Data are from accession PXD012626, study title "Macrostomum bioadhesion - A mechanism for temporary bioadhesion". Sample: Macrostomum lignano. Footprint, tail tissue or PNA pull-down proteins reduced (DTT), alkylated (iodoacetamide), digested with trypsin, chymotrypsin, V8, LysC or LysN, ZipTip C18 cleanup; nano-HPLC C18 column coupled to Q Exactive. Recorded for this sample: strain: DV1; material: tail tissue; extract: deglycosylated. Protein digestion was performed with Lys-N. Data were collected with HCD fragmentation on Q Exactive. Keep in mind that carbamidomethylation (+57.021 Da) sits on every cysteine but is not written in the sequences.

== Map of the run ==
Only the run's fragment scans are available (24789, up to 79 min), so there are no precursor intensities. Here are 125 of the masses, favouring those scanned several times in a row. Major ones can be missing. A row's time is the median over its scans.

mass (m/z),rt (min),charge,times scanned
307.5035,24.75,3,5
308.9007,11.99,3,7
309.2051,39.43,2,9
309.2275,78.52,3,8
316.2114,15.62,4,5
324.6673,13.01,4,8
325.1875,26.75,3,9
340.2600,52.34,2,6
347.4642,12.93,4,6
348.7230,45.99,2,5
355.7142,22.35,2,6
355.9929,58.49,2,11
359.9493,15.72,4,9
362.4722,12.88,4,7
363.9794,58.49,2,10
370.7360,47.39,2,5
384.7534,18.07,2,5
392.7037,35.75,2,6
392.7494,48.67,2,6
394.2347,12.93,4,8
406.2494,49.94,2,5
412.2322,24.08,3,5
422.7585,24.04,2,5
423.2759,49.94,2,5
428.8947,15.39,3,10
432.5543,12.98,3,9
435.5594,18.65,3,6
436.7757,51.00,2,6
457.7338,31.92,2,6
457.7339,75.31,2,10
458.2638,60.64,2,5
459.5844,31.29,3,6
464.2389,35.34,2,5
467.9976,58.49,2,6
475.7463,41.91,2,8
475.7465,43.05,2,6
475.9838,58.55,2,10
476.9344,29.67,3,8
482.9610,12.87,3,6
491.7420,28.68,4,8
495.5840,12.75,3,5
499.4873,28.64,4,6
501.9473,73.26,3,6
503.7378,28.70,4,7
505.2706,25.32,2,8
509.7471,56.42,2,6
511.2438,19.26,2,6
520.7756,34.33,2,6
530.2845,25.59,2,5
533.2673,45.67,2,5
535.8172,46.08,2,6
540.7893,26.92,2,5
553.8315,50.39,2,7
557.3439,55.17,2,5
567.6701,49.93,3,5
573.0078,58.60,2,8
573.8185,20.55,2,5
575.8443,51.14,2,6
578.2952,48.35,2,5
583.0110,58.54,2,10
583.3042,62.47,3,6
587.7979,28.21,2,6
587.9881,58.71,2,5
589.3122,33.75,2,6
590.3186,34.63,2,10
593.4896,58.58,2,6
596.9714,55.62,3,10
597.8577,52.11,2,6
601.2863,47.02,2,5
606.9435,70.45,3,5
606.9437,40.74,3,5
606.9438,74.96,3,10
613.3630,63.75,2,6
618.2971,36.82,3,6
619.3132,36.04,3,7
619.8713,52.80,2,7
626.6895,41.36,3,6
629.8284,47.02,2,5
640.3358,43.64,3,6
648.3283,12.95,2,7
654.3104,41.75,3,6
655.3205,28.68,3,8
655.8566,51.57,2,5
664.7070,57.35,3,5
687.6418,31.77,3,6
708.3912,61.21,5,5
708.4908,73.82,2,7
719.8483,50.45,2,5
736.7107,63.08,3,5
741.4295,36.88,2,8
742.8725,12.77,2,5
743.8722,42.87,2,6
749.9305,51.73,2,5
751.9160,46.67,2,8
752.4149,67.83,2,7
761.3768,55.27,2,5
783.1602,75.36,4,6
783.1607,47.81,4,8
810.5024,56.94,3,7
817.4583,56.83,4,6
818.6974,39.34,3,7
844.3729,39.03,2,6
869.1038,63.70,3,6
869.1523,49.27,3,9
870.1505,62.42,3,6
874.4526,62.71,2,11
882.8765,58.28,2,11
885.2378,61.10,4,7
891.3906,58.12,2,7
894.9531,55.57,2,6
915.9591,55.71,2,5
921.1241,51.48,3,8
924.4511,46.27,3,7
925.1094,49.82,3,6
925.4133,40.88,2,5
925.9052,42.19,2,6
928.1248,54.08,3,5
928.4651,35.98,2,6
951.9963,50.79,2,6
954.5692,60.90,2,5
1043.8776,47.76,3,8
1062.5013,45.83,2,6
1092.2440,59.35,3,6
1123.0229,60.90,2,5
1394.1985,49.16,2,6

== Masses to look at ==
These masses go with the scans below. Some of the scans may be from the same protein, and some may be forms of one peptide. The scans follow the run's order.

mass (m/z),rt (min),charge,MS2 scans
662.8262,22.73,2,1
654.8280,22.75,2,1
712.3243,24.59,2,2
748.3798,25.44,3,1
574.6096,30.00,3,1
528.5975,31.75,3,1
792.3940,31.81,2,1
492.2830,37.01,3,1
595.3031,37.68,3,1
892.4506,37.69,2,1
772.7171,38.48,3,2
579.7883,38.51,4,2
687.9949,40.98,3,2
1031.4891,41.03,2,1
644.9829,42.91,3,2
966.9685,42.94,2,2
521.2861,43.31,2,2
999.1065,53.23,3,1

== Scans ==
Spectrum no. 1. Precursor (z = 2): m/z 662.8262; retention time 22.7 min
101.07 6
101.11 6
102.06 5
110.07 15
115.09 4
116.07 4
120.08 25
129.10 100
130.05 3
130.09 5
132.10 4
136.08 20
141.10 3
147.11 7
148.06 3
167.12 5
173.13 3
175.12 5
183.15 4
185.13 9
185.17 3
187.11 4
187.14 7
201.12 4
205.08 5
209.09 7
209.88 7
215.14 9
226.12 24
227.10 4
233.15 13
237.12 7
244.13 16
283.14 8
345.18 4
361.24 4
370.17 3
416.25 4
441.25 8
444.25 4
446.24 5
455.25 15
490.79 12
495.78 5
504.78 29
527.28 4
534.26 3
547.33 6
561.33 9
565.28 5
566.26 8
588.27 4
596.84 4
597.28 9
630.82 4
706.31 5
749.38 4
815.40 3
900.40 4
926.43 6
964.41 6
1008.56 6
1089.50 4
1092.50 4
Match: KDTVM[+15.9949]DSGNKTI (confidence 99%)
Fragment assignments:
- a1, 101.11
- y1, 132.10
- y2-H2O, 215.14
- b2-H2O, 226.12
- b2-NH3, 227.10
- y2, 233.15
- b2, 244.13
- b3, 345.18
- y3, 361.24
- a4, 416.25
- b4, 444.25
- b5-CH4SO, 527.28
- b11-H2O^2, 588.27
- b11^2, 597.28
- p-CH4SO^2, 630.82
- b6, 706.31
- b9-CH4SO, 900.40
- b9, 964.41
- b10, 1092.50

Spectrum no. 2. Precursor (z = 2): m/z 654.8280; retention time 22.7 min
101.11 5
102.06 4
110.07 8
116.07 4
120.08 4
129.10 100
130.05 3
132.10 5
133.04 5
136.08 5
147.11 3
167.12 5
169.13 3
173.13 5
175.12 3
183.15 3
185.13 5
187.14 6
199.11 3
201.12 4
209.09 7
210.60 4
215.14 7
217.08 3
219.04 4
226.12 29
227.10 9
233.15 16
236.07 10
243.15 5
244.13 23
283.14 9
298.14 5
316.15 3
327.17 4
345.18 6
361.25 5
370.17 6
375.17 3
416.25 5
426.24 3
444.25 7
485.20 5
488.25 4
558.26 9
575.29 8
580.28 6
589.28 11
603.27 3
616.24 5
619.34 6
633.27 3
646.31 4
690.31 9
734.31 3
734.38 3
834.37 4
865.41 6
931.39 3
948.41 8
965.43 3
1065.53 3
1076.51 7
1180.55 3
Relative to scan 1, the neutral mass is about 16.00 Da lighter. The peaks in common include that scan's b2, b3, b4, y1, y2 and y3. Shifted by that mass, divided by the ion's charge: scan 1's b6 to 690.31, b9 to 948.41, b10 to 1076.51, b11^2 to 589.28.
Match: KDTVMDSGNKTI (confidence 99%)
Fragment assignments:
- a1, 101.11
- y1, 132.10
- internal-TV-CO, 173.13
- internal-TV, 201.12
- y2-H2O, 215.14
- internal-DT, 217.08
- b2-H2O, 226.12
- b2-NH3, 227.10
- y2, 233.15
- internal-NK, 243.15
- b2, 244.13
- internal-DTV-H2O, 298.14
- internal-DTV, 316.15
- b3-H2O, 327.17
- b3, 345.18
- y3, 361.25
- a4, 416.25
- b4-H2O, 426.24
- b4, 444.25
- b5-NH3, 558.26
- b5, 575.29
- b11-H2O^2, 580.28
- b11^2, 589.28
- y6, 619.34
- p-NH3^2, 646.31
- b6, 690.31
- b8, 834.37
- y8, 865.41
- b9-NH3, 931.39
- b9, 948.41
- y10, 1065.53
- b10, 1076.51
- y11, 1180.55

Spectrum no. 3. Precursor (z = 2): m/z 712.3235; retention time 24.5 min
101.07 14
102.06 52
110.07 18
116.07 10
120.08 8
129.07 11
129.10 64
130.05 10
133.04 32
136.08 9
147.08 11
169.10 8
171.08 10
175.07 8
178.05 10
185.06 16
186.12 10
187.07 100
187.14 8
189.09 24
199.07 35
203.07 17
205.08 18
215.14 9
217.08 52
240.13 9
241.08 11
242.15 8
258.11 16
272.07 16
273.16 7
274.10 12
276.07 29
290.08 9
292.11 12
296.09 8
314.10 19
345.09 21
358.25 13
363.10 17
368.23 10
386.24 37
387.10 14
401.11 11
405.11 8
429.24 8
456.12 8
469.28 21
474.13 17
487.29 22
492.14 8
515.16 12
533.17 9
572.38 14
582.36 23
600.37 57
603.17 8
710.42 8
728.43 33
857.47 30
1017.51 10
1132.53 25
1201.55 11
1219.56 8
Match: KGSITIQECDSEG (confidence 99%)
Fragment assignments:
- immonium Q, 101.07
- immonium E, 102.06
- immonium C(cam), 133.04
- b2-NH3, 169.10
- b2, 186.12
- y2-H2O, 187.07
- y2, 205.08
- b3, 273.16
- y3-H2O, 274.10
- y3, 292.11
- internal-CDS-H2O, 345.09
- a4, 358.25
- internal-CDS, 363.10
- b4-H2O, 368.23
- b4, 386.24
- internal-ECD-H2O, 387.10
- internal-ECD, 405.11
- b8^2, 429.24
- b5-H2O, 469.28
- b5, 487.29
- internal-ECDS, 492.14
- internal-QECD, 533.17
- a6, 572.38
- b6-H2O, 582.36
- b6, 600.37
- b7-H2O, 710.42
- b7, 728.43
- b8, 857.47
- b9, 1017.51
- b10, 1132.53
- b11-H2O, 1201.55
- b11, 1219.56

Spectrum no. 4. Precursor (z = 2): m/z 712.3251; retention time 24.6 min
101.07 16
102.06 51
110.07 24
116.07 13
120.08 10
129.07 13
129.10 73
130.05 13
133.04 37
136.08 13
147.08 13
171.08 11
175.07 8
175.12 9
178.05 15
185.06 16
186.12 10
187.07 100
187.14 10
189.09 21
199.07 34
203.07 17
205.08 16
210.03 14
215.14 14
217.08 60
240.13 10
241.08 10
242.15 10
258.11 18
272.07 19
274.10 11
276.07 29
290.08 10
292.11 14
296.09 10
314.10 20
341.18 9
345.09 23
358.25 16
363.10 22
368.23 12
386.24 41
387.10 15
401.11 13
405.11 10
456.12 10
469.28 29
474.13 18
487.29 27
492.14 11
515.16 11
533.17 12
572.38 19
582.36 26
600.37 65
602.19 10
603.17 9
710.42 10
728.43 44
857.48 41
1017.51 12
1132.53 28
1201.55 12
The same precursor as scan 3 and at about the same time. The peaks in common include that scan's b5, b6, b7, b8, b9, b10, y2 and y3.
Match: KGSITIQECDSEG (confidence 99%)
Fragment assignments:
- immonium Q, 101.07
- immonium E, 102.06
- immonium C(cam), 133.04
- b2, 186.12
- y2-H2O, 187.07
- y2, 205.08
- y3-H2O, 274.10
- y3, 292.11
- internal-CDS-H2O, 345.09
- a4, 358.25
- internal-CDS, 363.10
- b4-H2O, 368.23
- b4, 386.24
- internal-ECD-H2O, 387.10
- internal-ECD, 405.11
- b5-H2O, 469.28
- b5, 487.29
- internal-ECDS, 492.14
- internal-QECD, 533.17
- a6, 572.38
- b6-H2O, 582.36
- b6, 600.37
- b7-H2O, 710.42
- b7, 728.43
- b8, 857.48
- b9, 1017.51
- b10, 1132.53
- b11-H2O, 1201.55

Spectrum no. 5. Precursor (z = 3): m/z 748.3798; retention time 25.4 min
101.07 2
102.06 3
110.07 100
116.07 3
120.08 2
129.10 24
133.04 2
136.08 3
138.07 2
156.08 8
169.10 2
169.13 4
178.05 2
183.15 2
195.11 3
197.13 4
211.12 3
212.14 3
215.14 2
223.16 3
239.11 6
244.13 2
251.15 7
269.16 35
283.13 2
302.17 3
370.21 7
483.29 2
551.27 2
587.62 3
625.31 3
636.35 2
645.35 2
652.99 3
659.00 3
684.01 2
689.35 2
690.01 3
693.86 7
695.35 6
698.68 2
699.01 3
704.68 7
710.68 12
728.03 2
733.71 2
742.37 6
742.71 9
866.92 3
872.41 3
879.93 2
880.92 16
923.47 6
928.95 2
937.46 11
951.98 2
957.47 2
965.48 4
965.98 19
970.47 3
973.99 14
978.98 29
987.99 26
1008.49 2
Match: KVQEARTSNTRDNMELTHL (confidence 90%)
Fragment assignments:
- immonium Q, 101.07
- immonium E, 102.06
- immonium H, 110.07
- internal-LT-H2O, 197.13
- internal-TH-CO, 211.12
- internal-LT, 215.14
- internal-TH, 239.11
- y2-H2O, 251.15
- y2, 269.16
- y3, 370.21
- y4, 483.29
- b11^2, 636.35
- b12^2, 693.86
- p-H2O^3, 742.37
- p-NH3^3, 742.71
- b15-NH3^2, 872.41
- y15^2, 879.93
- b15^2, 880.92
- b16-NH3^2, 928.95
- b16^2, 937.46
- b17-H2O^2, 978.98
- b17^2, 987.99
- y17^2, 1008.49

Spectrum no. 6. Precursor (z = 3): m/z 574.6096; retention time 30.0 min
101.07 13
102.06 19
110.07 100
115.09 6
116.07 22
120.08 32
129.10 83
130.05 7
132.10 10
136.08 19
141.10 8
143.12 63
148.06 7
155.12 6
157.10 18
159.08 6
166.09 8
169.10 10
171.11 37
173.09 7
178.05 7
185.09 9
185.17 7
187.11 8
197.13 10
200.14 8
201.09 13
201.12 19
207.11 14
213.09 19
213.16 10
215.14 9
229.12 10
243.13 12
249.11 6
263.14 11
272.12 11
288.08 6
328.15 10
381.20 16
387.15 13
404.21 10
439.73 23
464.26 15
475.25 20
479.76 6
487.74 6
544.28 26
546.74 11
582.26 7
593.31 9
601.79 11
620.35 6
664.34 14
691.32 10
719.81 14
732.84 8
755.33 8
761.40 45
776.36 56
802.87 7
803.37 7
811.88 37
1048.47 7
Match: VASFDDERARDQAEI (confidence 99%)
Fragment assignments:
- immonium Q, 101.07
- immonium E, 102.06
- immonium F, 120.08
- y1, 132.10
- a2, 143.12
- b2, 171.11
- y2-H2O, 243.13
- y8^2, 479.76
- y9^2, 544.28
- y10^2, 601.79
- y12^2, 732.84
- y13^2, 776.36
- y14-H2O^2, 802.87
- y14-NH3^2, 803.37
- y14^2, 811.88

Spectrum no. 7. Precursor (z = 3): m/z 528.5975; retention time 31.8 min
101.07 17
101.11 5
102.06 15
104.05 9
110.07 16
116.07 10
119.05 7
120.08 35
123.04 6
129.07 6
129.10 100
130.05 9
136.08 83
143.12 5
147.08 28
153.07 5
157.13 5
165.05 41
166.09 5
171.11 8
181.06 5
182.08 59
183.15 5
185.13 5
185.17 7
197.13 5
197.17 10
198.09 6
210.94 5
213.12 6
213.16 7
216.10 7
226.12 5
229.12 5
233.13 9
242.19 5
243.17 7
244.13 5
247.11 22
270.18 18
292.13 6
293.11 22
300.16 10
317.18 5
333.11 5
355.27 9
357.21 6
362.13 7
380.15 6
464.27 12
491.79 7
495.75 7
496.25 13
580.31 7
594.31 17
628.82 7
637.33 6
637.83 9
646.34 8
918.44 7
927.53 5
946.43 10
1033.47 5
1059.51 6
Match: KLDVVRSEMESQY (confidence 99%)
Fragment assignments:
- immonium Q, 101.07
- a1, 101.11
- immonium E, 102.06
- immonium M, 104.05
- immonium Y, 136.08
- y1, 182.08
- b2, 242.19
- y2-H2O, 292.13
- y2-NH3, 293.11
- b3, 357.21
- y3-NH3, 380.15
- b8^2, 464.27
- b10^2, 594.31
- b11-H2O^2, 628.82
- b11^2, 637.83
- b8, 927.53

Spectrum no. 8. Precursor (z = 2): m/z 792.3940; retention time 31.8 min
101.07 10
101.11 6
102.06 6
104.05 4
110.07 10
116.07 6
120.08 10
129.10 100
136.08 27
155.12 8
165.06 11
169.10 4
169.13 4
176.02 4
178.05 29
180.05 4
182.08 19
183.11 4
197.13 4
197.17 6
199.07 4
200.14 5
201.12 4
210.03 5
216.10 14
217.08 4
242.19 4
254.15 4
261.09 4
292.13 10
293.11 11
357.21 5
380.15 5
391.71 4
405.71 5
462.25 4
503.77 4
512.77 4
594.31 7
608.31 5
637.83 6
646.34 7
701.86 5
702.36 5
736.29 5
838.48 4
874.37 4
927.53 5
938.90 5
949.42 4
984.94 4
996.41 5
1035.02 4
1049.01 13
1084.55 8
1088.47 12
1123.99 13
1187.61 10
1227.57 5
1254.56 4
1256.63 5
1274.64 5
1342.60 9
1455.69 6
Same neutral mass as scan 7, in a different charge state and at about the same time. Shared peaks include that scan's b2, b3, b8, b10^2, b11^2 and y1.
Match: KLDVVRSEMESQY (confidence 99%)
Fragment assignments:
- immonium Q, 101.07
- a1, 101.11
- immonium E, 102.06
- immonium M, 104.05
- immonium Y, 136.08
- y1, 182.08
- b2, 242.19
- y2-H2O, 292.13
- y2-NH3, 293.11
- b3, 357.21
- y3-NH3, 380.15
- b10^2, 594.31
- b11^2, 637.83
- b12^2, 701.86
- b12^2 isotope, 702.36
- b8, 927.53
- b10, 1187.61
- y10, 1227.57
- b11-H2O, 1256.63
- b11, 1274.64
- y11, 1342.60
- y12, 1455.69

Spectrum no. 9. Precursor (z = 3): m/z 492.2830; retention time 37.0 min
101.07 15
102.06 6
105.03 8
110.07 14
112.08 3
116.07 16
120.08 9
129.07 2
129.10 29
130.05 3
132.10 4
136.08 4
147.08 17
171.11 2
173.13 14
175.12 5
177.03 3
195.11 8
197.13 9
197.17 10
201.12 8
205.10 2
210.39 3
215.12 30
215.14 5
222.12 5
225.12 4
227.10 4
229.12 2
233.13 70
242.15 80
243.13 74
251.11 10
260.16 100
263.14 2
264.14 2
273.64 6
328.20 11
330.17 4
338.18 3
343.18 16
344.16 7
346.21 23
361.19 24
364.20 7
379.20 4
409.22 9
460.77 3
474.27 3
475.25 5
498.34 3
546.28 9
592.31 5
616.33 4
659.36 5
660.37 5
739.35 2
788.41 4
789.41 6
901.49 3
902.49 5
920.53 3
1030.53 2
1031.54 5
Match: KLSLELEIHAYR at M+3 (confidence 90%)
Fragment assignments:
- immonium E, 102.06
- immonium H, 110.07
- immonium Y, 136.08
- y1, 175.12
- y4^2, 273.64
- y2, 338.18
- y3, 409.22
- y4, 546.28
- y5, 659.36
- y5 isotope, 660.37
- y6, 788.41
- y6 isotope, 789.41
- y7, 901.49
- y7 isotope, 902.49
- y8, 1030.53
- y8 isotope, 1031.54

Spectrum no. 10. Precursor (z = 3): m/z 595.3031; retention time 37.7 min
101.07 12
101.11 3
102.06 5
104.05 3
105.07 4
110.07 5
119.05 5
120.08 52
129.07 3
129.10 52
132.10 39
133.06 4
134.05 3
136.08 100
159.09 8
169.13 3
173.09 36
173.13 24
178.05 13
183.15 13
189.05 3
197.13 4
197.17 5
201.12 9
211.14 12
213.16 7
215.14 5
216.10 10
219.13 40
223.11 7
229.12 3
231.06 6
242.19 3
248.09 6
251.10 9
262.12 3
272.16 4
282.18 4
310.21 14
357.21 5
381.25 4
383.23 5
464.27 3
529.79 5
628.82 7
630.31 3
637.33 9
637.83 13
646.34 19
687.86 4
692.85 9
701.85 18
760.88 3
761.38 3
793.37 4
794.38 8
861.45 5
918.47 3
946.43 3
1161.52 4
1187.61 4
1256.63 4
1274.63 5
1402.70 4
Compared with scan 8, this peptide measures about 200.11 Da heavier. Shared peaks include that scan's b2, b3, b10, b11^2 and b12^2.
Match: KLDVVRSEMESQYSI (confidence 99%)
Fragment assignments:
- immonium Q, 101.07
- a1, 101.11
- immonium E, 102.06
- immonium M, 104.05
- y1, 132.10
- immonium Y, 136.08
- y2-H2O, 201.12
- y2, 219.13
- b2, 242.19
- b3, 357.21
- b8^2, 464.27
- b9^2, 529.79
- b11-H2O^2, 628.82
- b11^2, 637.83
- b12-H2O^2, 692.85
- b12^2, 701.85
- b10, 1187.61
- b11-H2O, 1256.63
- b12, 1402.70

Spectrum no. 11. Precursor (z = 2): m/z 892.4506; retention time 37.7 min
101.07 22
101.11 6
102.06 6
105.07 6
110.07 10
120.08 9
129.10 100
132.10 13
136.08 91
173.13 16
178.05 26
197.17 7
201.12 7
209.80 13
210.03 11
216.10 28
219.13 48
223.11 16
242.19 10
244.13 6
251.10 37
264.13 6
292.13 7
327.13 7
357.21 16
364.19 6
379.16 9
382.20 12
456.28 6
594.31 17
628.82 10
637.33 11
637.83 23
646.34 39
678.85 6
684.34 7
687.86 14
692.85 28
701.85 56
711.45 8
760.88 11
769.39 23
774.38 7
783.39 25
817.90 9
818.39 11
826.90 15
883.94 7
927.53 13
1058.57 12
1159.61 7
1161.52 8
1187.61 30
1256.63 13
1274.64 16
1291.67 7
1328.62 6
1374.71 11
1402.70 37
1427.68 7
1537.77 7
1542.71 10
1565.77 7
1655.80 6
The same neutral mass as scan 10, in a different charge state and at about the same time. Shared peaks include scan 10's b2, b3, b10, b11^2, b12, b12^2, y1 and y2.
Match: KLDVVRSEMESQYSI (confidence 99%)
Fragment assignments:
- immonium Q, 101.07
- a1, 101.11
- immonium E, 102.06
- y1, 132.10
- immonium Y, 136.08
- y2-H2O, 201.12
- internal-SQ, 216.10
- y2, 219.13
- internal-YS-CO, 223.11
- b2, 242.19
- internal-YS, 251.10
- internal-QY-CO, 264.13
- internal-QY, 292.13
- b3, 357.21
- y3-H2O, 364.19
- internal-SQY, 379.16
- y3, 382.20
- b4, 456.28
- b10^2, 594.31
- b11-H2O^2, 628.82
- b11^2, 637.83
- b12-H2O^2, 692.85
- b12^2, 701.85
- b6, 711.45
- b13-H2O^2, 774.38
- b13^2, 783.39
- b14-H2O^2, 817.90
- b14-NH3^2, 818.39
- b14^2, 826.90
- p-NH3^2, 883.94
- b8, 927.53
- b9, 1058.57
- a10, 1159.61
- b10, 1187.61
- b11-H2O, 1256.63
- b11, 1274.64
- y11, 1328.62
- a12, 1374.71
- b12, 1402.70
- y12, 1427.68
- a13, 1537.77
- y13, 1542.71
- b13, 1565.77
- y14, 1655.80

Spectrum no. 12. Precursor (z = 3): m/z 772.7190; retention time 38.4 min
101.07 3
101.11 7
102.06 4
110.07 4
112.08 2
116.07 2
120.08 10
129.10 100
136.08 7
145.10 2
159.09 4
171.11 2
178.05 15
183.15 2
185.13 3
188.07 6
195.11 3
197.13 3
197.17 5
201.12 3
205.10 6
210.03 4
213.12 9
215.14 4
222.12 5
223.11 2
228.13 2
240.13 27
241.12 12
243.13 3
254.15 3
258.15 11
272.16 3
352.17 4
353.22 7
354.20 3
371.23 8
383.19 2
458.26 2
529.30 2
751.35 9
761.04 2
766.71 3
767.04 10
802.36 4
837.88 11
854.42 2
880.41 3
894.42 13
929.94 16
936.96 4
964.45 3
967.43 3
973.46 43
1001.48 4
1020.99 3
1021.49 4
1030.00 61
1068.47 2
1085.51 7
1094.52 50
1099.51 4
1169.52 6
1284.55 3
Match: KELSALAYRDTTSENREFW (confidence 99%)
Fragment assignments:
- a1, 101.11
- immonium E, 102.06
- immonium F, 120.08
- immonium Y, 136.08
- immonium W, 159.09
- internal-AL, 185.13
- internal-LS, 201.12
- y1, 205.10
- internal-EL-CO, 215.14
- b2-H2O, 240.13
- b2-NH3, 241.12
- internal-EL, 243.13
- internal-LSA-H2O, 254.15
- b2, 258.15
- internal-LSA, 272.16
- y2, 352.17
- b3-H2O, 353.22
- b3-NH3, 354.20
- b3, 371.23
- b4, 458.26
- b5, 529.30
- y5, 751.35
- p-H2O^3, 766.71
- p-NH3^3, 767.04
- y12^2, 802.36
- y13^2, 837.88
- y14^2, 894.42
- y15^2, 929.94
- y16-H2O^2, 964.45
- y7, 967.43
- y16^2, 973.46
- y17-H2O^2, 1020.99
- y17-NH3^2, 1021.49
- y17^2, 1030.00
- y8, 1068.47
- y18-H2O^2, 1085.51
- y18^2, 1094.52
- y9, 1169.52
- y10, 1284.55

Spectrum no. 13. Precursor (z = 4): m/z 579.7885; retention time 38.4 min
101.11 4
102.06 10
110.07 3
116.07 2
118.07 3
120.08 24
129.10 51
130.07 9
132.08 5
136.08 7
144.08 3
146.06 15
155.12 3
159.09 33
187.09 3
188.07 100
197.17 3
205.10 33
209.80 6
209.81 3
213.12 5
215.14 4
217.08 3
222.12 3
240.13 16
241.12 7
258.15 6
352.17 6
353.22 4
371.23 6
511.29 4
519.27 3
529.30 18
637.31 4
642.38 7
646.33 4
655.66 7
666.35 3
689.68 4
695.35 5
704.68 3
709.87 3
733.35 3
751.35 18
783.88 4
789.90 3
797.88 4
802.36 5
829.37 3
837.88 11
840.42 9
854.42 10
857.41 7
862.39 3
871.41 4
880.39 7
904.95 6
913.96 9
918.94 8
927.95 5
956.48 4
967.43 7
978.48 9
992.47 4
Same neutral mass as scan 12, in a different charge state and at about the same time. Shared peaks include that scan's b3, b5, y1, y2, y5, y7, y12^2 and y13^2.
Match: KELSALAYRDTTSENREFW (confidence 99%)
Fragment assignments:
- a1, 101.11
- immonium E, 102.06
- immonium F, 120.08
- immonium Y, 136.08
- immonium W, 159.09
- y1-H2O, 187.09
- y1, 205.10
- internal-DT, 217.08
- b2-H2O, 240.13
- b2-NH3, 241.12
- b2, 258.15
- y2, 352.17
- b3-H2O, 353.22
- b3, 371.23
- b5-H2O, 511.29
- b5, 529.30
- y4, 637.31
- b6, 642.38
- b17^3, 655.66
- b12-H2O^2, 666.35
- b18^3, 704.68
- b13-H2O^2, 709.87
- y5-H2O, 733.35
- y5, 751.35
- y12^2, 802.36
- y13-NH3^2, 829.37
- y13^2, 837.88
- b15^2, 840.42
- y6-H2O, 862.39
- y6, 880.39
- y7, 967.43

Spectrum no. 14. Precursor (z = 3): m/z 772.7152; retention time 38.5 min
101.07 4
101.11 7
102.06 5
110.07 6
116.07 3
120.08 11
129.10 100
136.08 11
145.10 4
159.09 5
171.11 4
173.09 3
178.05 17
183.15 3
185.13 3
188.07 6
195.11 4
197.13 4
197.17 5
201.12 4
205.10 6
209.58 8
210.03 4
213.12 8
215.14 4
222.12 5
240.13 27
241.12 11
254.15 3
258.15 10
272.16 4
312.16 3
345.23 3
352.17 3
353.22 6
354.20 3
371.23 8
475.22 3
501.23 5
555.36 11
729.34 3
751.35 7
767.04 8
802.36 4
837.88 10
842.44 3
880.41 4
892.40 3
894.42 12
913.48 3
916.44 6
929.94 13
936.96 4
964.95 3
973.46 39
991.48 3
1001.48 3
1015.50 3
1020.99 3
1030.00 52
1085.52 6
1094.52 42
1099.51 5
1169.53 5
The same neutral mass as scan 13, in a different charge state and at about the same time. The peaks in common include scan 13's b2, b3, y1, y2, y5, y12^2 and y13^2.
Match: KELSALAYRDTTSENREFW (confidence 99%)
Fragment assignments:
- a1, 101.11
- immonium E, 102.06
- immonium F, 120.08
- immonium Y, 136.08
- immonium W, 159.09
- internal-AL, 185.13
- internal-LS, 201.12
- y1, 205.10
- b2-H2O, 240.13
- b2-NH3, 241.12
- internal-LSA-H2O, 254.15
- b2, 258.15
- internal-LSA, 272.16
- y2, 352.17
- b3-H2O, 353.22
- b3-NH3, 354.20
- b3, 371.23
- y5, 751.35
- p-NH3^3, 767.04
- y12^2, 802.36
- y13^2, 837.88
- y14^2, 894.42
- y15^2, 929.94
- y16-NH3^2, 964.95
- y16^2, 973.46
- y17-H2O^2, 1020.99
- y17^2, 1030.00
- y18-H2O^2, 1085.52
- y18^2, 1094.52
- y9, 1169.53

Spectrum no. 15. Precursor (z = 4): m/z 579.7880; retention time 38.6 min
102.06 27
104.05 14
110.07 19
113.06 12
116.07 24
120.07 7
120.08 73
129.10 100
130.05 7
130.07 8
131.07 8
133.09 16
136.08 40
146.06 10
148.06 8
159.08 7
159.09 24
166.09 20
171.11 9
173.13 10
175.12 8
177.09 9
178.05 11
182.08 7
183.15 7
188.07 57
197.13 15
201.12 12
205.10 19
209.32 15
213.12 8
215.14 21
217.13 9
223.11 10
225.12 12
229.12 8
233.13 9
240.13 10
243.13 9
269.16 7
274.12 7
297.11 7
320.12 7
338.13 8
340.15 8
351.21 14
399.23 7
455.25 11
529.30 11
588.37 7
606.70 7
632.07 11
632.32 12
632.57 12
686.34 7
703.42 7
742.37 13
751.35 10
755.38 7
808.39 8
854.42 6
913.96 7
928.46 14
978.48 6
The same precursor as scan 13 and at about the same time. Recurring here: that scan's b5, y1 and y5.
Match: KELSALAYRDTTSENREFW (confidence 60%); else anything else (confidence 40%)
Fragment assignments:
- immonium E, 102.06
- immonium F, 120.08
- immonium Y, 136.08
- immonium W, 159.09
- y1, 205.10
- b2-H2O, 240.13
- b5, 529.30
- y5, 751.35

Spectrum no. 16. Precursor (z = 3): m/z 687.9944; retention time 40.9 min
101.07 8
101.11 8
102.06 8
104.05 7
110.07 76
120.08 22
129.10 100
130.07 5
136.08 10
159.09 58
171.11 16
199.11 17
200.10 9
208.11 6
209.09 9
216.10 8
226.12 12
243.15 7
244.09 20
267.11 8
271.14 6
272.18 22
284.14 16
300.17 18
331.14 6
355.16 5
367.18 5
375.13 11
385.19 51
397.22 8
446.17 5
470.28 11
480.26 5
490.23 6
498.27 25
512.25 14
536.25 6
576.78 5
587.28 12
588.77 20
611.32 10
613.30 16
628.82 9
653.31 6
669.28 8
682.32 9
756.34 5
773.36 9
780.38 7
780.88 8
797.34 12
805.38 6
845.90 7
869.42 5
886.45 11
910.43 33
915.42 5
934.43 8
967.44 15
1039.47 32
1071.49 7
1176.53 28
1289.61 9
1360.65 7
Match: KNEMAQALHEIQREYDS (confidence 99%)
Fragment assignments:
- immonium Q, 101.07
- a1, 101.11
- immonium E, 102.06
- immonium M, 104.05
- immonium H, 110.07
- immonium Y, 136.08
- b2-NH3, 226.12
- b2, 243.15
- internal-AQA, 271.14
- internal-MAQ, 331.14
- b3-NH3, 355.16
- internal-NEM, 375.13
- internal-NEMA, 446.17
- b9^2, 512.25
- b10^2, 576.78
- y9^2, 588.77
- y5, 669.28
- p-NH3^3, 682.32
- b7-NH3, 756.34
- b7, 773.36
- y13^2, 780.38
- y13^2 isotope, 780.88
- y6, 797.34
- y14^2, 845.90
- b8-NH3, 869.42
- b8, 886.45
- y7, 910.43
- y16^2, 967.44
- y8, 1039.47
- y9, 1176.53
- y10, 1289.61
- y11, 1360.65

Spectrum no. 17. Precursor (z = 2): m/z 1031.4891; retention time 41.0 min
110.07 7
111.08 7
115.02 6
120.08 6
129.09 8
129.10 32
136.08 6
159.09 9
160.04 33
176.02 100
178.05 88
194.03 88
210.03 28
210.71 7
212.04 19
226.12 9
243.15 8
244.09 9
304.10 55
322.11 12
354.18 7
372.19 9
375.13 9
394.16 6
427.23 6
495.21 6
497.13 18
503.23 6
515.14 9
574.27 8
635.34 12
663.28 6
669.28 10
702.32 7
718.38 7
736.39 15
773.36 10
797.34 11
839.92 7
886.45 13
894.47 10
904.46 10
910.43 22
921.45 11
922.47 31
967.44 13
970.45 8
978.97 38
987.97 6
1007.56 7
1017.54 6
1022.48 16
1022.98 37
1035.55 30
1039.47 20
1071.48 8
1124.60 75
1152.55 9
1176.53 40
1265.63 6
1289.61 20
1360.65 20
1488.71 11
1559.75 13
Same neutral mass as scan 16, in a different charge state and at about the same time. The peaks in common include that scan's y5, y6, y7, y8, y9, y10, y11 and y16^2.
Match: KNEMAQALHEIQREYDS (confidence 99%)
Fragment assignments:
- immonium H, 110.07
- immonium Y, 136.08
- b2-NH3, 226.12
- b2, 243.15
- b3-H2O, 354.18
- b3, 372.19
- internal-NEM, 375.13
- b4, 503.23
- b5, 574.27
- y5, 669.28
- b6, 702.32
- b7, 773.36
- y6, 797.34
- b14^2, 839.92
- b8, 886.45
- y7, 910.43
- b15^2, 921.45
- y16^2, 967.44
- b16-NH3^2, 970.45
- b16^2, 978.97
- p-H2O^2, 1022.48
- p-NH3^2, 1022.98
- y8, 1039.47
- b10, 1152.55
- y9, 1176.53
- b11, 1265.63
- y10, 1289.61
- y11, 1360.65
- y12, 1488.71
- y13, 1559.75

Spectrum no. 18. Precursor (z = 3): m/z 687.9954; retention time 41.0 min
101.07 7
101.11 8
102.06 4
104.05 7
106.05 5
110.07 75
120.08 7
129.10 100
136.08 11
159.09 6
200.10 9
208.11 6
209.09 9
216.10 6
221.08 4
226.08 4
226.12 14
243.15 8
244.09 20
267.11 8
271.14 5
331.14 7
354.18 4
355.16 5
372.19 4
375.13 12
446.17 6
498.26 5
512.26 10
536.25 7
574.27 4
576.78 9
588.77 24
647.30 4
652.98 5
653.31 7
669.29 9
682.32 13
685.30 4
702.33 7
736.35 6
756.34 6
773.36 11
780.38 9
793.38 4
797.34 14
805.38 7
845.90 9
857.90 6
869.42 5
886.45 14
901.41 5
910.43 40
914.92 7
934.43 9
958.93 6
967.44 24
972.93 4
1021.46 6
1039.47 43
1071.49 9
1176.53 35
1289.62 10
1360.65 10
The same neutral mass as scan 17, at another charge and at about the same time. The peaks in common include that scan's y5, y6, y7, y8, y9, y10, y11 and y16^2.
Match: KNEMAQALHEIQREYDS (confidence 99%)
Fragment assignments:
- immonium Q, 101.07
- a1, 101.11
- immonium E, 102.06
- immonium M, 104.05
- y1, 106.05
- immonium H, 110.07
- immonium Y, 136.08
- internal-AQ, 200.10
- internal-NE-CO, 216.10
- y2, 221.08
- internal-NE-H2O, 226.08
- b2-NH3, 226.12
- b2, 243.15
- internal-NE, 244.09
- internal-HE, 267.11
- internal-AQA, 271.14
- internal-MAQ, 331.14
- b3-H2O, 354.18
- b3-NH3, 355.16
- b3, 372.19
- internal-NEM, 375.13
- internal-NEMA, 446.17
- b9^2, 512.26
- b5, 574.27
- b10^2, 576.78
- y9^2, 588.77
- y5, 669.29
- p-NH3^3, 682.32
- b6-NH3, 685.30
- b6, 702.33
- y12-NH3^2, 736.35
- b7-NH3, 756.34
- b7, 773.36
- y13^2, 780.38
- y6, 797.34
- y14^2, 845.90
- b8-NH3, 869.42
- b8, 886.45
- y15-H2O^2, 901.41
- y7, 910.43
- y16-NH3^2, 958.93
- y16^2, 967.44
- y8-H2O, 1021.46
- y8, 1039.47
- y9, 1176.53
- y10, 1289.62
- y11, 1360.65

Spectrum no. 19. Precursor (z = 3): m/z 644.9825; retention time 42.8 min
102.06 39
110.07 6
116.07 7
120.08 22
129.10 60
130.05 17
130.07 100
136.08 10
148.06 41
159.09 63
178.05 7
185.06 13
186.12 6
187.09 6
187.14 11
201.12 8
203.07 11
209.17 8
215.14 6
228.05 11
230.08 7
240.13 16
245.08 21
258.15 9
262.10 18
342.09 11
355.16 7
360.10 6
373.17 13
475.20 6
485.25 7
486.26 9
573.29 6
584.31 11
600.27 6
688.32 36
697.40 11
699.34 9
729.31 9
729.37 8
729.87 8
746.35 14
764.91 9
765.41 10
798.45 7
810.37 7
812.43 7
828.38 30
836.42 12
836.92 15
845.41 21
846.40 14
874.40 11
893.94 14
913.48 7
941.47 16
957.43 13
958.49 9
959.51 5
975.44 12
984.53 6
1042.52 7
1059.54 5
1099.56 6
Match: KEDLSDWTLVRNVDNE (confidence 99%)
Fragment assignments:
- immonium E, 102.06
- y1-H2O, 130.05
- y1, 148.06
- immonium W, 159.09
- internal-SD-H2O, 185.06
- b3^2, 187.09
- internal-TL-CO, 187.14
- internal-LS, 201.12
- internal-SD, 203.07
- internal-TL, 215.14
- internal-DN, 230.08
- b2-H2O, 240.13
- y2-NH3, 245.08
- b2, 258.15
- y2, 262.10
- b3-H2O, 355.16
- y3-NH3, 360.10
- b3, 373.17
- internal-RNVD, 485.25
- b4, 486.26
- b5, 573.29
- b6, 688.32
- y6-NH3, 729.31
- b12^2, 729.37
- b12^2 isotope, 729.87
- y6, 746.35
- y7-NH3, 828.38
- b14^2, 836.42
- b14^2 isotope, 836.92
- y7, 845.41
- a7, 846.40
- b7, 874.40
- y8-NH3, 941.47
- b8-H2O, 957.43
- y8, 958.49
- b8, 975.44
- y9-NH3, 1042.52
- y9, 1059.54

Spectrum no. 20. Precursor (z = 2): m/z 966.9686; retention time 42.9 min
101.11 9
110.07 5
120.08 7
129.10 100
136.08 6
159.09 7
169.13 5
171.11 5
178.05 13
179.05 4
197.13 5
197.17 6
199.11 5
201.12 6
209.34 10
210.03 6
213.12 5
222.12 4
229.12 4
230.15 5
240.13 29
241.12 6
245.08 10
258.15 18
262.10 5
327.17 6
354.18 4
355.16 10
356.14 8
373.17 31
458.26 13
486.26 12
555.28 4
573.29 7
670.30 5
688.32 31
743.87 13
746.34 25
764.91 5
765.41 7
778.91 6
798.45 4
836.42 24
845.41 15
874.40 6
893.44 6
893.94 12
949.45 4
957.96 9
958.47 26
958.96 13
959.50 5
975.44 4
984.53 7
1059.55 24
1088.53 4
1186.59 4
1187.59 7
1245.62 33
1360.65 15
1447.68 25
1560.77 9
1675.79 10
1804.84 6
The same neutral mass as scan 19, at another charge and at about the same time. Shared peaks include that scan's b6, b7, b8, b14^2, y2, y6, y7 and y9.
Match: KEDLSDWTLVRNVDNE (confidence 99%)
Fragment assignments:
- a1, 101.11
- immonium W, 159.09
- internal-LS, 201.12
- internal-DL, 229.12
- a2, 230.15
- b2-H2O, 240.13
- b2-NH3, 241.12
- y2-NH3, 245.08
- b2, 258.15
- y2, 262.10
- b3-H2O, 355.16
- b3-NH3, 356.14
- b3, 373.17
- a4, 458.26
- b4, 486.26
- b5-H2O, 555.28
- b5, 573.29
- b6-H2O, 670.30
- b6, 688.32
- y6, 746.34
- b13^2, 778.91
- b14^2, 836.42
- y7, 845.41
- b7, 874.40
- b15^2, 893.44
- b15^2 isotope, 893.94
- p-H2O^2, 957.96
- b8, 975.44
- y9, 1059.55
- b9, 1088.53
- b10, 1187.59
- y10, 1245.62
- y11, 1360.65
- y12, 1447.68
- y13, 1560.77
- y14, 1675.79
- y15, 1804.84

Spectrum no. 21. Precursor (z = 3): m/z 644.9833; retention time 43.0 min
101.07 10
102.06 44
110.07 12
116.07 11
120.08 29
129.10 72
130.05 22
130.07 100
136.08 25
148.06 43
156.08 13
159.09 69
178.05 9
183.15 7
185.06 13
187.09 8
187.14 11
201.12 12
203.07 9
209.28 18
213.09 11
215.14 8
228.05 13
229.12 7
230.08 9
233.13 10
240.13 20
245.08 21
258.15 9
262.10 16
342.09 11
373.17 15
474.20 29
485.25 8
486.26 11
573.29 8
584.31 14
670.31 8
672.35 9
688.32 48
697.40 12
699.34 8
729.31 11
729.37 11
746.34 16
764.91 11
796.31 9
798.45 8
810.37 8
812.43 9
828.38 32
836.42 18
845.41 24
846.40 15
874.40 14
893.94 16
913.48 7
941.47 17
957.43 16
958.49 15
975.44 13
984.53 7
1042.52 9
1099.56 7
The same precursor as scan 19 and at about the same time. Shared peaks include scan 19's b8, b12^2, b14^2, y1, y2, y6, y7 and y8.
Match: KEDLSDWTLVRNVDNE (confidence 99%)
Fragment assignments:
- immonium E, 102.06
- y1-H2O, 130.05
- y1, 148.06
- immonium W, 159.09
- internal-SD-H2O, 185.06
- b3^2, 187.09
- internal-TL-CO, 187.14
- internal-LS, 201.12
- internal-SD, 203.07
- internal-TL, 215.14
- internal-DL, 229.12
- internal-DN, 230.08
- b2-H2O, 240.13
- y2-NH3, 245.08
- b2, 258.15
- y2, 262.10
- b3, 373.17
- internal-RNVD, 485.25
- b4, 486.26
- b5, 573.29
- b6-H2O, 670.31
- b11^2, 672.35
- b6, 688.32
- y6-NH3, 729.31
- b12^2, 729.37
- y6, 746.34
- y7-NH3, 828.38
- b14^2, 836.42
- y7, 845.41
- a7, 846.40
- b7, 874.40
- y8-NH3, 941.47
- b8-H2O, 957.43
- y8, 958.49
- b8, 975.44
- y9-NH3, 1042.52

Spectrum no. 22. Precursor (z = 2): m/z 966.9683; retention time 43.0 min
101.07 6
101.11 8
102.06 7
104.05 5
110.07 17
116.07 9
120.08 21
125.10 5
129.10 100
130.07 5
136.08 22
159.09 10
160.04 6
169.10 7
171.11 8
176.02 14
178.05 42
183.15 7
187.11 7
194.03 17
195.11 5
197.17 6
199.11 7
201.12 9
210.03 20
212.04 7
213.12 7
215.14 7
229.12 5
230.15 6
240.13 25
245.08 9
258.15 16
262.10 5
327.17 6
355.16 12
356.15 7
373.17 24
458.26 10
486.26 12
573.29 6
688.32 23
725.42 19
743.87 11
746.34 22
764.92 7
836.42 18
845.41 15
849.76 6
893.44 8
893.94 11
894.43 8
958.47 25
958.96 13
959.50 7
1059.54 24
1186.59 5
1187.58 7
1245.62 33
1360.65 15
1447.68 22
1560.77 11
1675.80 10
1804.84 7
The same precursor as scan 20 and at about the same time. Recurring here: that scan's y7, y9, y10, y11, y12, y13, y14 and y15.
Match: KEDLSDWTLVRNVDNE (confidence 99%)
Fragment assignments:
- a1, 101.11
- immonium E, 102.06
- immonium W, 159.09
- internal-LS, 201.12
- internal-TL, 215.14
- internal-DL, 229.12
- a2, 230.15
- b2-H2O, 240.13
- y2-NH3, 245.08
- b2, 258.15
- y2, 262.10
- b3-H2O, 355.16
- b3-NH3, 356.15
- b3, 373.17
- a4, 458.26
- b4, 486.26
- b5, 573.29
- b6, 688.32
- y6, 746.34
- b14^2, 836.42
- y7, 845.41
- b15^2, 893.44
- b15^2 isotope, 893.94
- y9, 1059.54
- y10, 1245.62
- y11, 1360.65
- y12, 1447.68
- y13, 1560.77
- y14, 1675.80
- y15, 1804.84

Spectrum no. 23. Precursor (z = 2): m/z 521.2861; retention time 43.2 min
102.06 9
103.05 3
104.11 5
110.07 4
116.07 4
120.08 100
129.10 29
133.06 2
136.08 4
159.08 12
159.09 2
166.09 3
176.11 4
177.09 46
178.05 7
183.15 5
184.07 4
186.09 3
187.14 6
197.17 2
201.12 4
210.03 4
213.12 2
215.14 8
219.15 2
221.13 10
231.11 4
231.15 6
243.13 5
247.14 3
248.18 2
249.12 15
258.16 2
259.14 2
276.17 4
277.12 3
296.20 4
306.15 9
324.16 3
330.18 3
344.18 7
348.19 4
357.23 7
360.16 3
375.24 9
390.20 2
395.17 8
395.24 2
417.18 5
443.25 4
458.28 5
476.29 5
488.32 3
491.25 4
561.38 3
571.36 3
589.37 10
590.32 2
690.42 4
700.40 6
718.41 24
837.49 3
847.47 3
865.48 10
Match: KFVTLEFTG (confidence 99%)
Fragment assignments:
- immonium E, 102.06
- immonium F, 120.08
- y2-H2O, 159.08
- y2, 177.09
- internal-TL-CO, 187.14
- internal-VT, 201.12
- internal-TL, 215.14
- internal-FV-CO, 219.15
- internal-FT-CO, 221.13
- internal-FT-H2O, 231.11
- internal-LE, 243.13
- internal-FV, 247.14
- a2, 248.18
- internal-FT, 249.12
- b2-H2O, 258.16
- b2-NH3, 259.14
- b2, 276.17
- internal-EF, 277.12
- y3-H2O, 306.15
- y3, 324.16
- internal-FVT-H2O, 330.18
- internal-TLE, 344.18
- internal-FVT, 348.19
- b3-H2O, 357.23
- b3, 375.24
- internal-LEF, 390.20
- internal-VTLE, 443.25
- b4-H2O, 458.28
- b4, 476.29
- internal-TLEF, 491.25
- a5, 561.38
- b5-H2O, 571.36
- b5, 589.37
- a6, 690.42
- b6-H2O, 700.40
- b6, 718.41
- a7, 837.49
- b7-H2O, 847.47
- b7, 865.48

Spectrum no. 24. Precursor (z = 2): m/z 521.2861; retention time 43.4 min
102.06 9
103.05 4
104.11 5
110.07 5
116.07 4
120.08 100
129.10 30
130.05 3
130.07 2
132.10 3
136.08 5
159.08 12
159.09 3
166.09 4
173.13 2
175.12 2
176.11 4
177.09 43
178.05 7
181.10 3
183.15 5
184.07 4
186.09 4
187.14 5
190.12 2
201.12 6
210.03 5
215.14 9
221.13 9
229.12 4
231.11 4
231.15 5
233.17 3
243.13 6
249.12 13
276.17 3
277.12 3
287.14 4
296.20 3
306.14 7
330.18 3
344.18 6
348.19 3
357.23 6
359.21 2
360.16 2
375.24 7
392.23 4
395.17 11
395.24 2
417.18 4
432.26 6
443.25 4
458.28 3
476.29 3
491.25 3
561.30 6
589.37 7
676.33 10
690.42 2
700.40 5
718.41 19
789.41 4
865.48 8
The same precursor as scan 23 and at about the same time. The peaks in common include that scan's b2, b3, b4, b5, b6, b7 and y2.
Match: KFVTLEFTG (confidence 99%)
Fragment assignments:
- immonium E, 102.06
- immonium F, 120.08
- y2-H2O, 159.08
- internal-VT-CO, 173.13
- y2, 177.09
- internal-TL-CO, 187.14
- internal-VT, 201.12
- internal-TL, 215.14
- internal-FT-CO, 221.13
- internal-FT-H2O, 231.11
- internal-LE, 243.13
- internal-FT, 249.12
- b2, 276.17
- internal-EF, 277.12
- y3-H2O, 306.14
- internal-FVT-H2O, 330.18
- internal-TLE, 344.18
- internal-FVT, 348.19
- b3-H2O, 357.23
- b3, 375.24
- internal-VTLE, 443.25
- b4-H2O, 458.28
- b4, 476.29
- internal-TLEF, 491.25
- b5, 589.37
- a6, 690.42
- b6-H2O, 700.40
- b6, 718.41
- b7, 865.48

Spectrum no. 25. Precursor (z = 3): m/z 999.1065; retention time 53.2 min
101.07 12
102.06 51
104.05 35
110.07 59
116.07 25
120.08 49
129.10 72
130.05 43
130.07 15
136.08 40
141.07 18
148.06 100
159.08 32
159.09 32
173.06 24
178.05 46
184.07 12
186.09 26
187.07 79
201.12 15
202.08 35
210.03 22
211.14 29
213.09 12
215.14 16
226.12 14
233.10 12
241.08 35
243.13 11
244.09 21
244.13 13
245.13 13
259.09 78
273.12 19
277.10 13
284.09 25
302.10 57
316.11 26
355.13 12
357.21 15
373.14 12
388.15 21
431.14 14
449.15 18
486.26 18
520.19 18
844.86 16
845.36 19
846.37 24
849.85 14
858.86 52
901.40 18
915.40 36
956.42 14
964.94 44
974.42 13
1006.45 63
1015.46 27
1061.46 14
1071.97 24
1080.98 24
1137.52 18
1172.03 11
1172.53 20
Match: KDLEMNDQSWGMGSHIVTMLSNADGEE at M+1 (confidence 99%)
Fragment assignments:
- immonium Q, 101.07
- immonium E, 102.06
- immonium M, 104.05
- immonium H, 110.07
- y1-H2O, 130.05
- y1, 148.06
- internal-AD-CO, 159.08
- immonium W, 159.09
- internal-DG, 173.06
- internal-SN-H2O, 184.07
- internal-NA, 186.09
- internal-AD, 187.07
- internal-VT, 201.12
- internal-SN, 202.08
- internal-LE-CO, 215.14
- b2-H2O, 226.12
- internal-TM, 233.10
- internal-LE, 243.13
- internal-DQ, 244.09
- b2, 244.13
- internal-ML, 245.13
- y2-H2O, 259.09
- internal-SNA, 273.12
- y2, 277.10
- internal-DGE-H2O, 284.09
- internal-DGE, 302.10
- y3-H2O, 316.11
- b3, 357.21
- internal-ADGE, 373.14
- internal-SNAD, 388.15
- y4-H2O, 431.14
- y4, 449.15
- b4, 486.26
- y5, 520.19
- b7, 846.37
- b15-H2O^2, 849.85
- b15^2, 858.86
- b16^2, 915.40
- b8-H2O, 956.42
- b17^2, 964.94
- b8, 974.42
- b18-H2O^2, 1006.45
- b18^2, 1015.46
- b9, 1061.46
- b19-H2O^2, 1071.97
- b19^2, 1080.98
- b20^2, 1137.52
- b21-H2O^2, 1172.03
- b21-NH3^2, 1172.53

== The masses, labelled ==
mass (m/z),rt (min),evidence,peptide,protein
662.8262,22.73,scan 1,KDTVM[+15.9949]DSGNKTI,IF rod domain-containing protein (A0A267DRI3)
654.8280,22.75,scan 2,KDTVMDSGNKTI,IF rod domain-containing protein (A0A267DRI3)
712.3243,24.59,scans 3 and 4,KGSITIQECDSEG,IF rod domain-containing protein (A0A267DRI3)
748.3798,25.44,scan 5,KVQEARTSNTRDNMELTHL,IF rod domain-containing protein (A0A267DRI3)
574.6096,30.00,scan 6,VASFDDERARDQAEI,IF rod domain-containing protein (A0A267DRI3)
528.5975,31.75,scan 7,KLDVVRSEMESQY,IF rod domain-containing protein (A0A267DRI3)
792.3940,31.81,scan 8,KLDVVRSEMESQY,IF rod domain-containing protein (A0A267DRI3)
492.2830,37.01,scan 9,KLSLELEIHAYR at M+3,IF rod domain-containing protein (A0A267DRI3)
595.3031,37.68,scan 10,KLDVVRSEMESQYSI,IF rod domain-containing protein (A0A267DRI3)
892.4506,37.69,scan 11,KLDVVRSEMESQYSI,IF rod domain-containing protein (A0A267DRI3)
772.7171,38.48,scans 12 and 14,KELSALAYRDTTSENREFW,IF rod domain-containing protein (A0A267DRI3)
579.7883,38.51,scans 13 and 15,KELSALAYRDTTSENREFW,IF rod domain-containing protein (A0A267DRI3)
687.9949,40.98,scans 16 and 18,KNEMAQALHEIQREYDS,IF rod domain-containing protein (A0A267DRI3)
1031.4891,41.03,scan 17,KNEMAQALHEIQREYDS,IF rod domain-containing protein (A0A267DRI3)
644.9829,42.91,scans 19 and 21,KEDLSDWTLVRNVDNE,IF rod domain-containing protein (A0A267DRI3)
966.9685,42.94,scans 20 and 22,KEDLSDWTLVRNVDNE,IF rod domain-containing protein (A0A267DRI3)
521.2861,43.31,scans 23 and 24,KFVTLEFTG,IF rod domain-containing protein (A0A267DRI3)
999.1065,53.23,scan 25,KDLEMNDQSWGMGSHIVTMLSNADGEE at M+1,IF rod domain-containing protein (A0A267DRI3)

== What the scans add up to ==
- Scans 1, 2, 3, 4, 5, 6, 7, 8, 9, 10, 11, 12, 13, 14, 16, 17, 18, 19, 20, 21, 22, 23, 24 and 25: 12 peptides of IF rod domain-containing protein (BOX15_Mlig002432g2, A0A267DRI3). These scans cover residues 231-245, 292-361, 439-450, 529-550, 553-568, 578-589 and 602-628 of its 641 residues. Scan 15 may belong here too.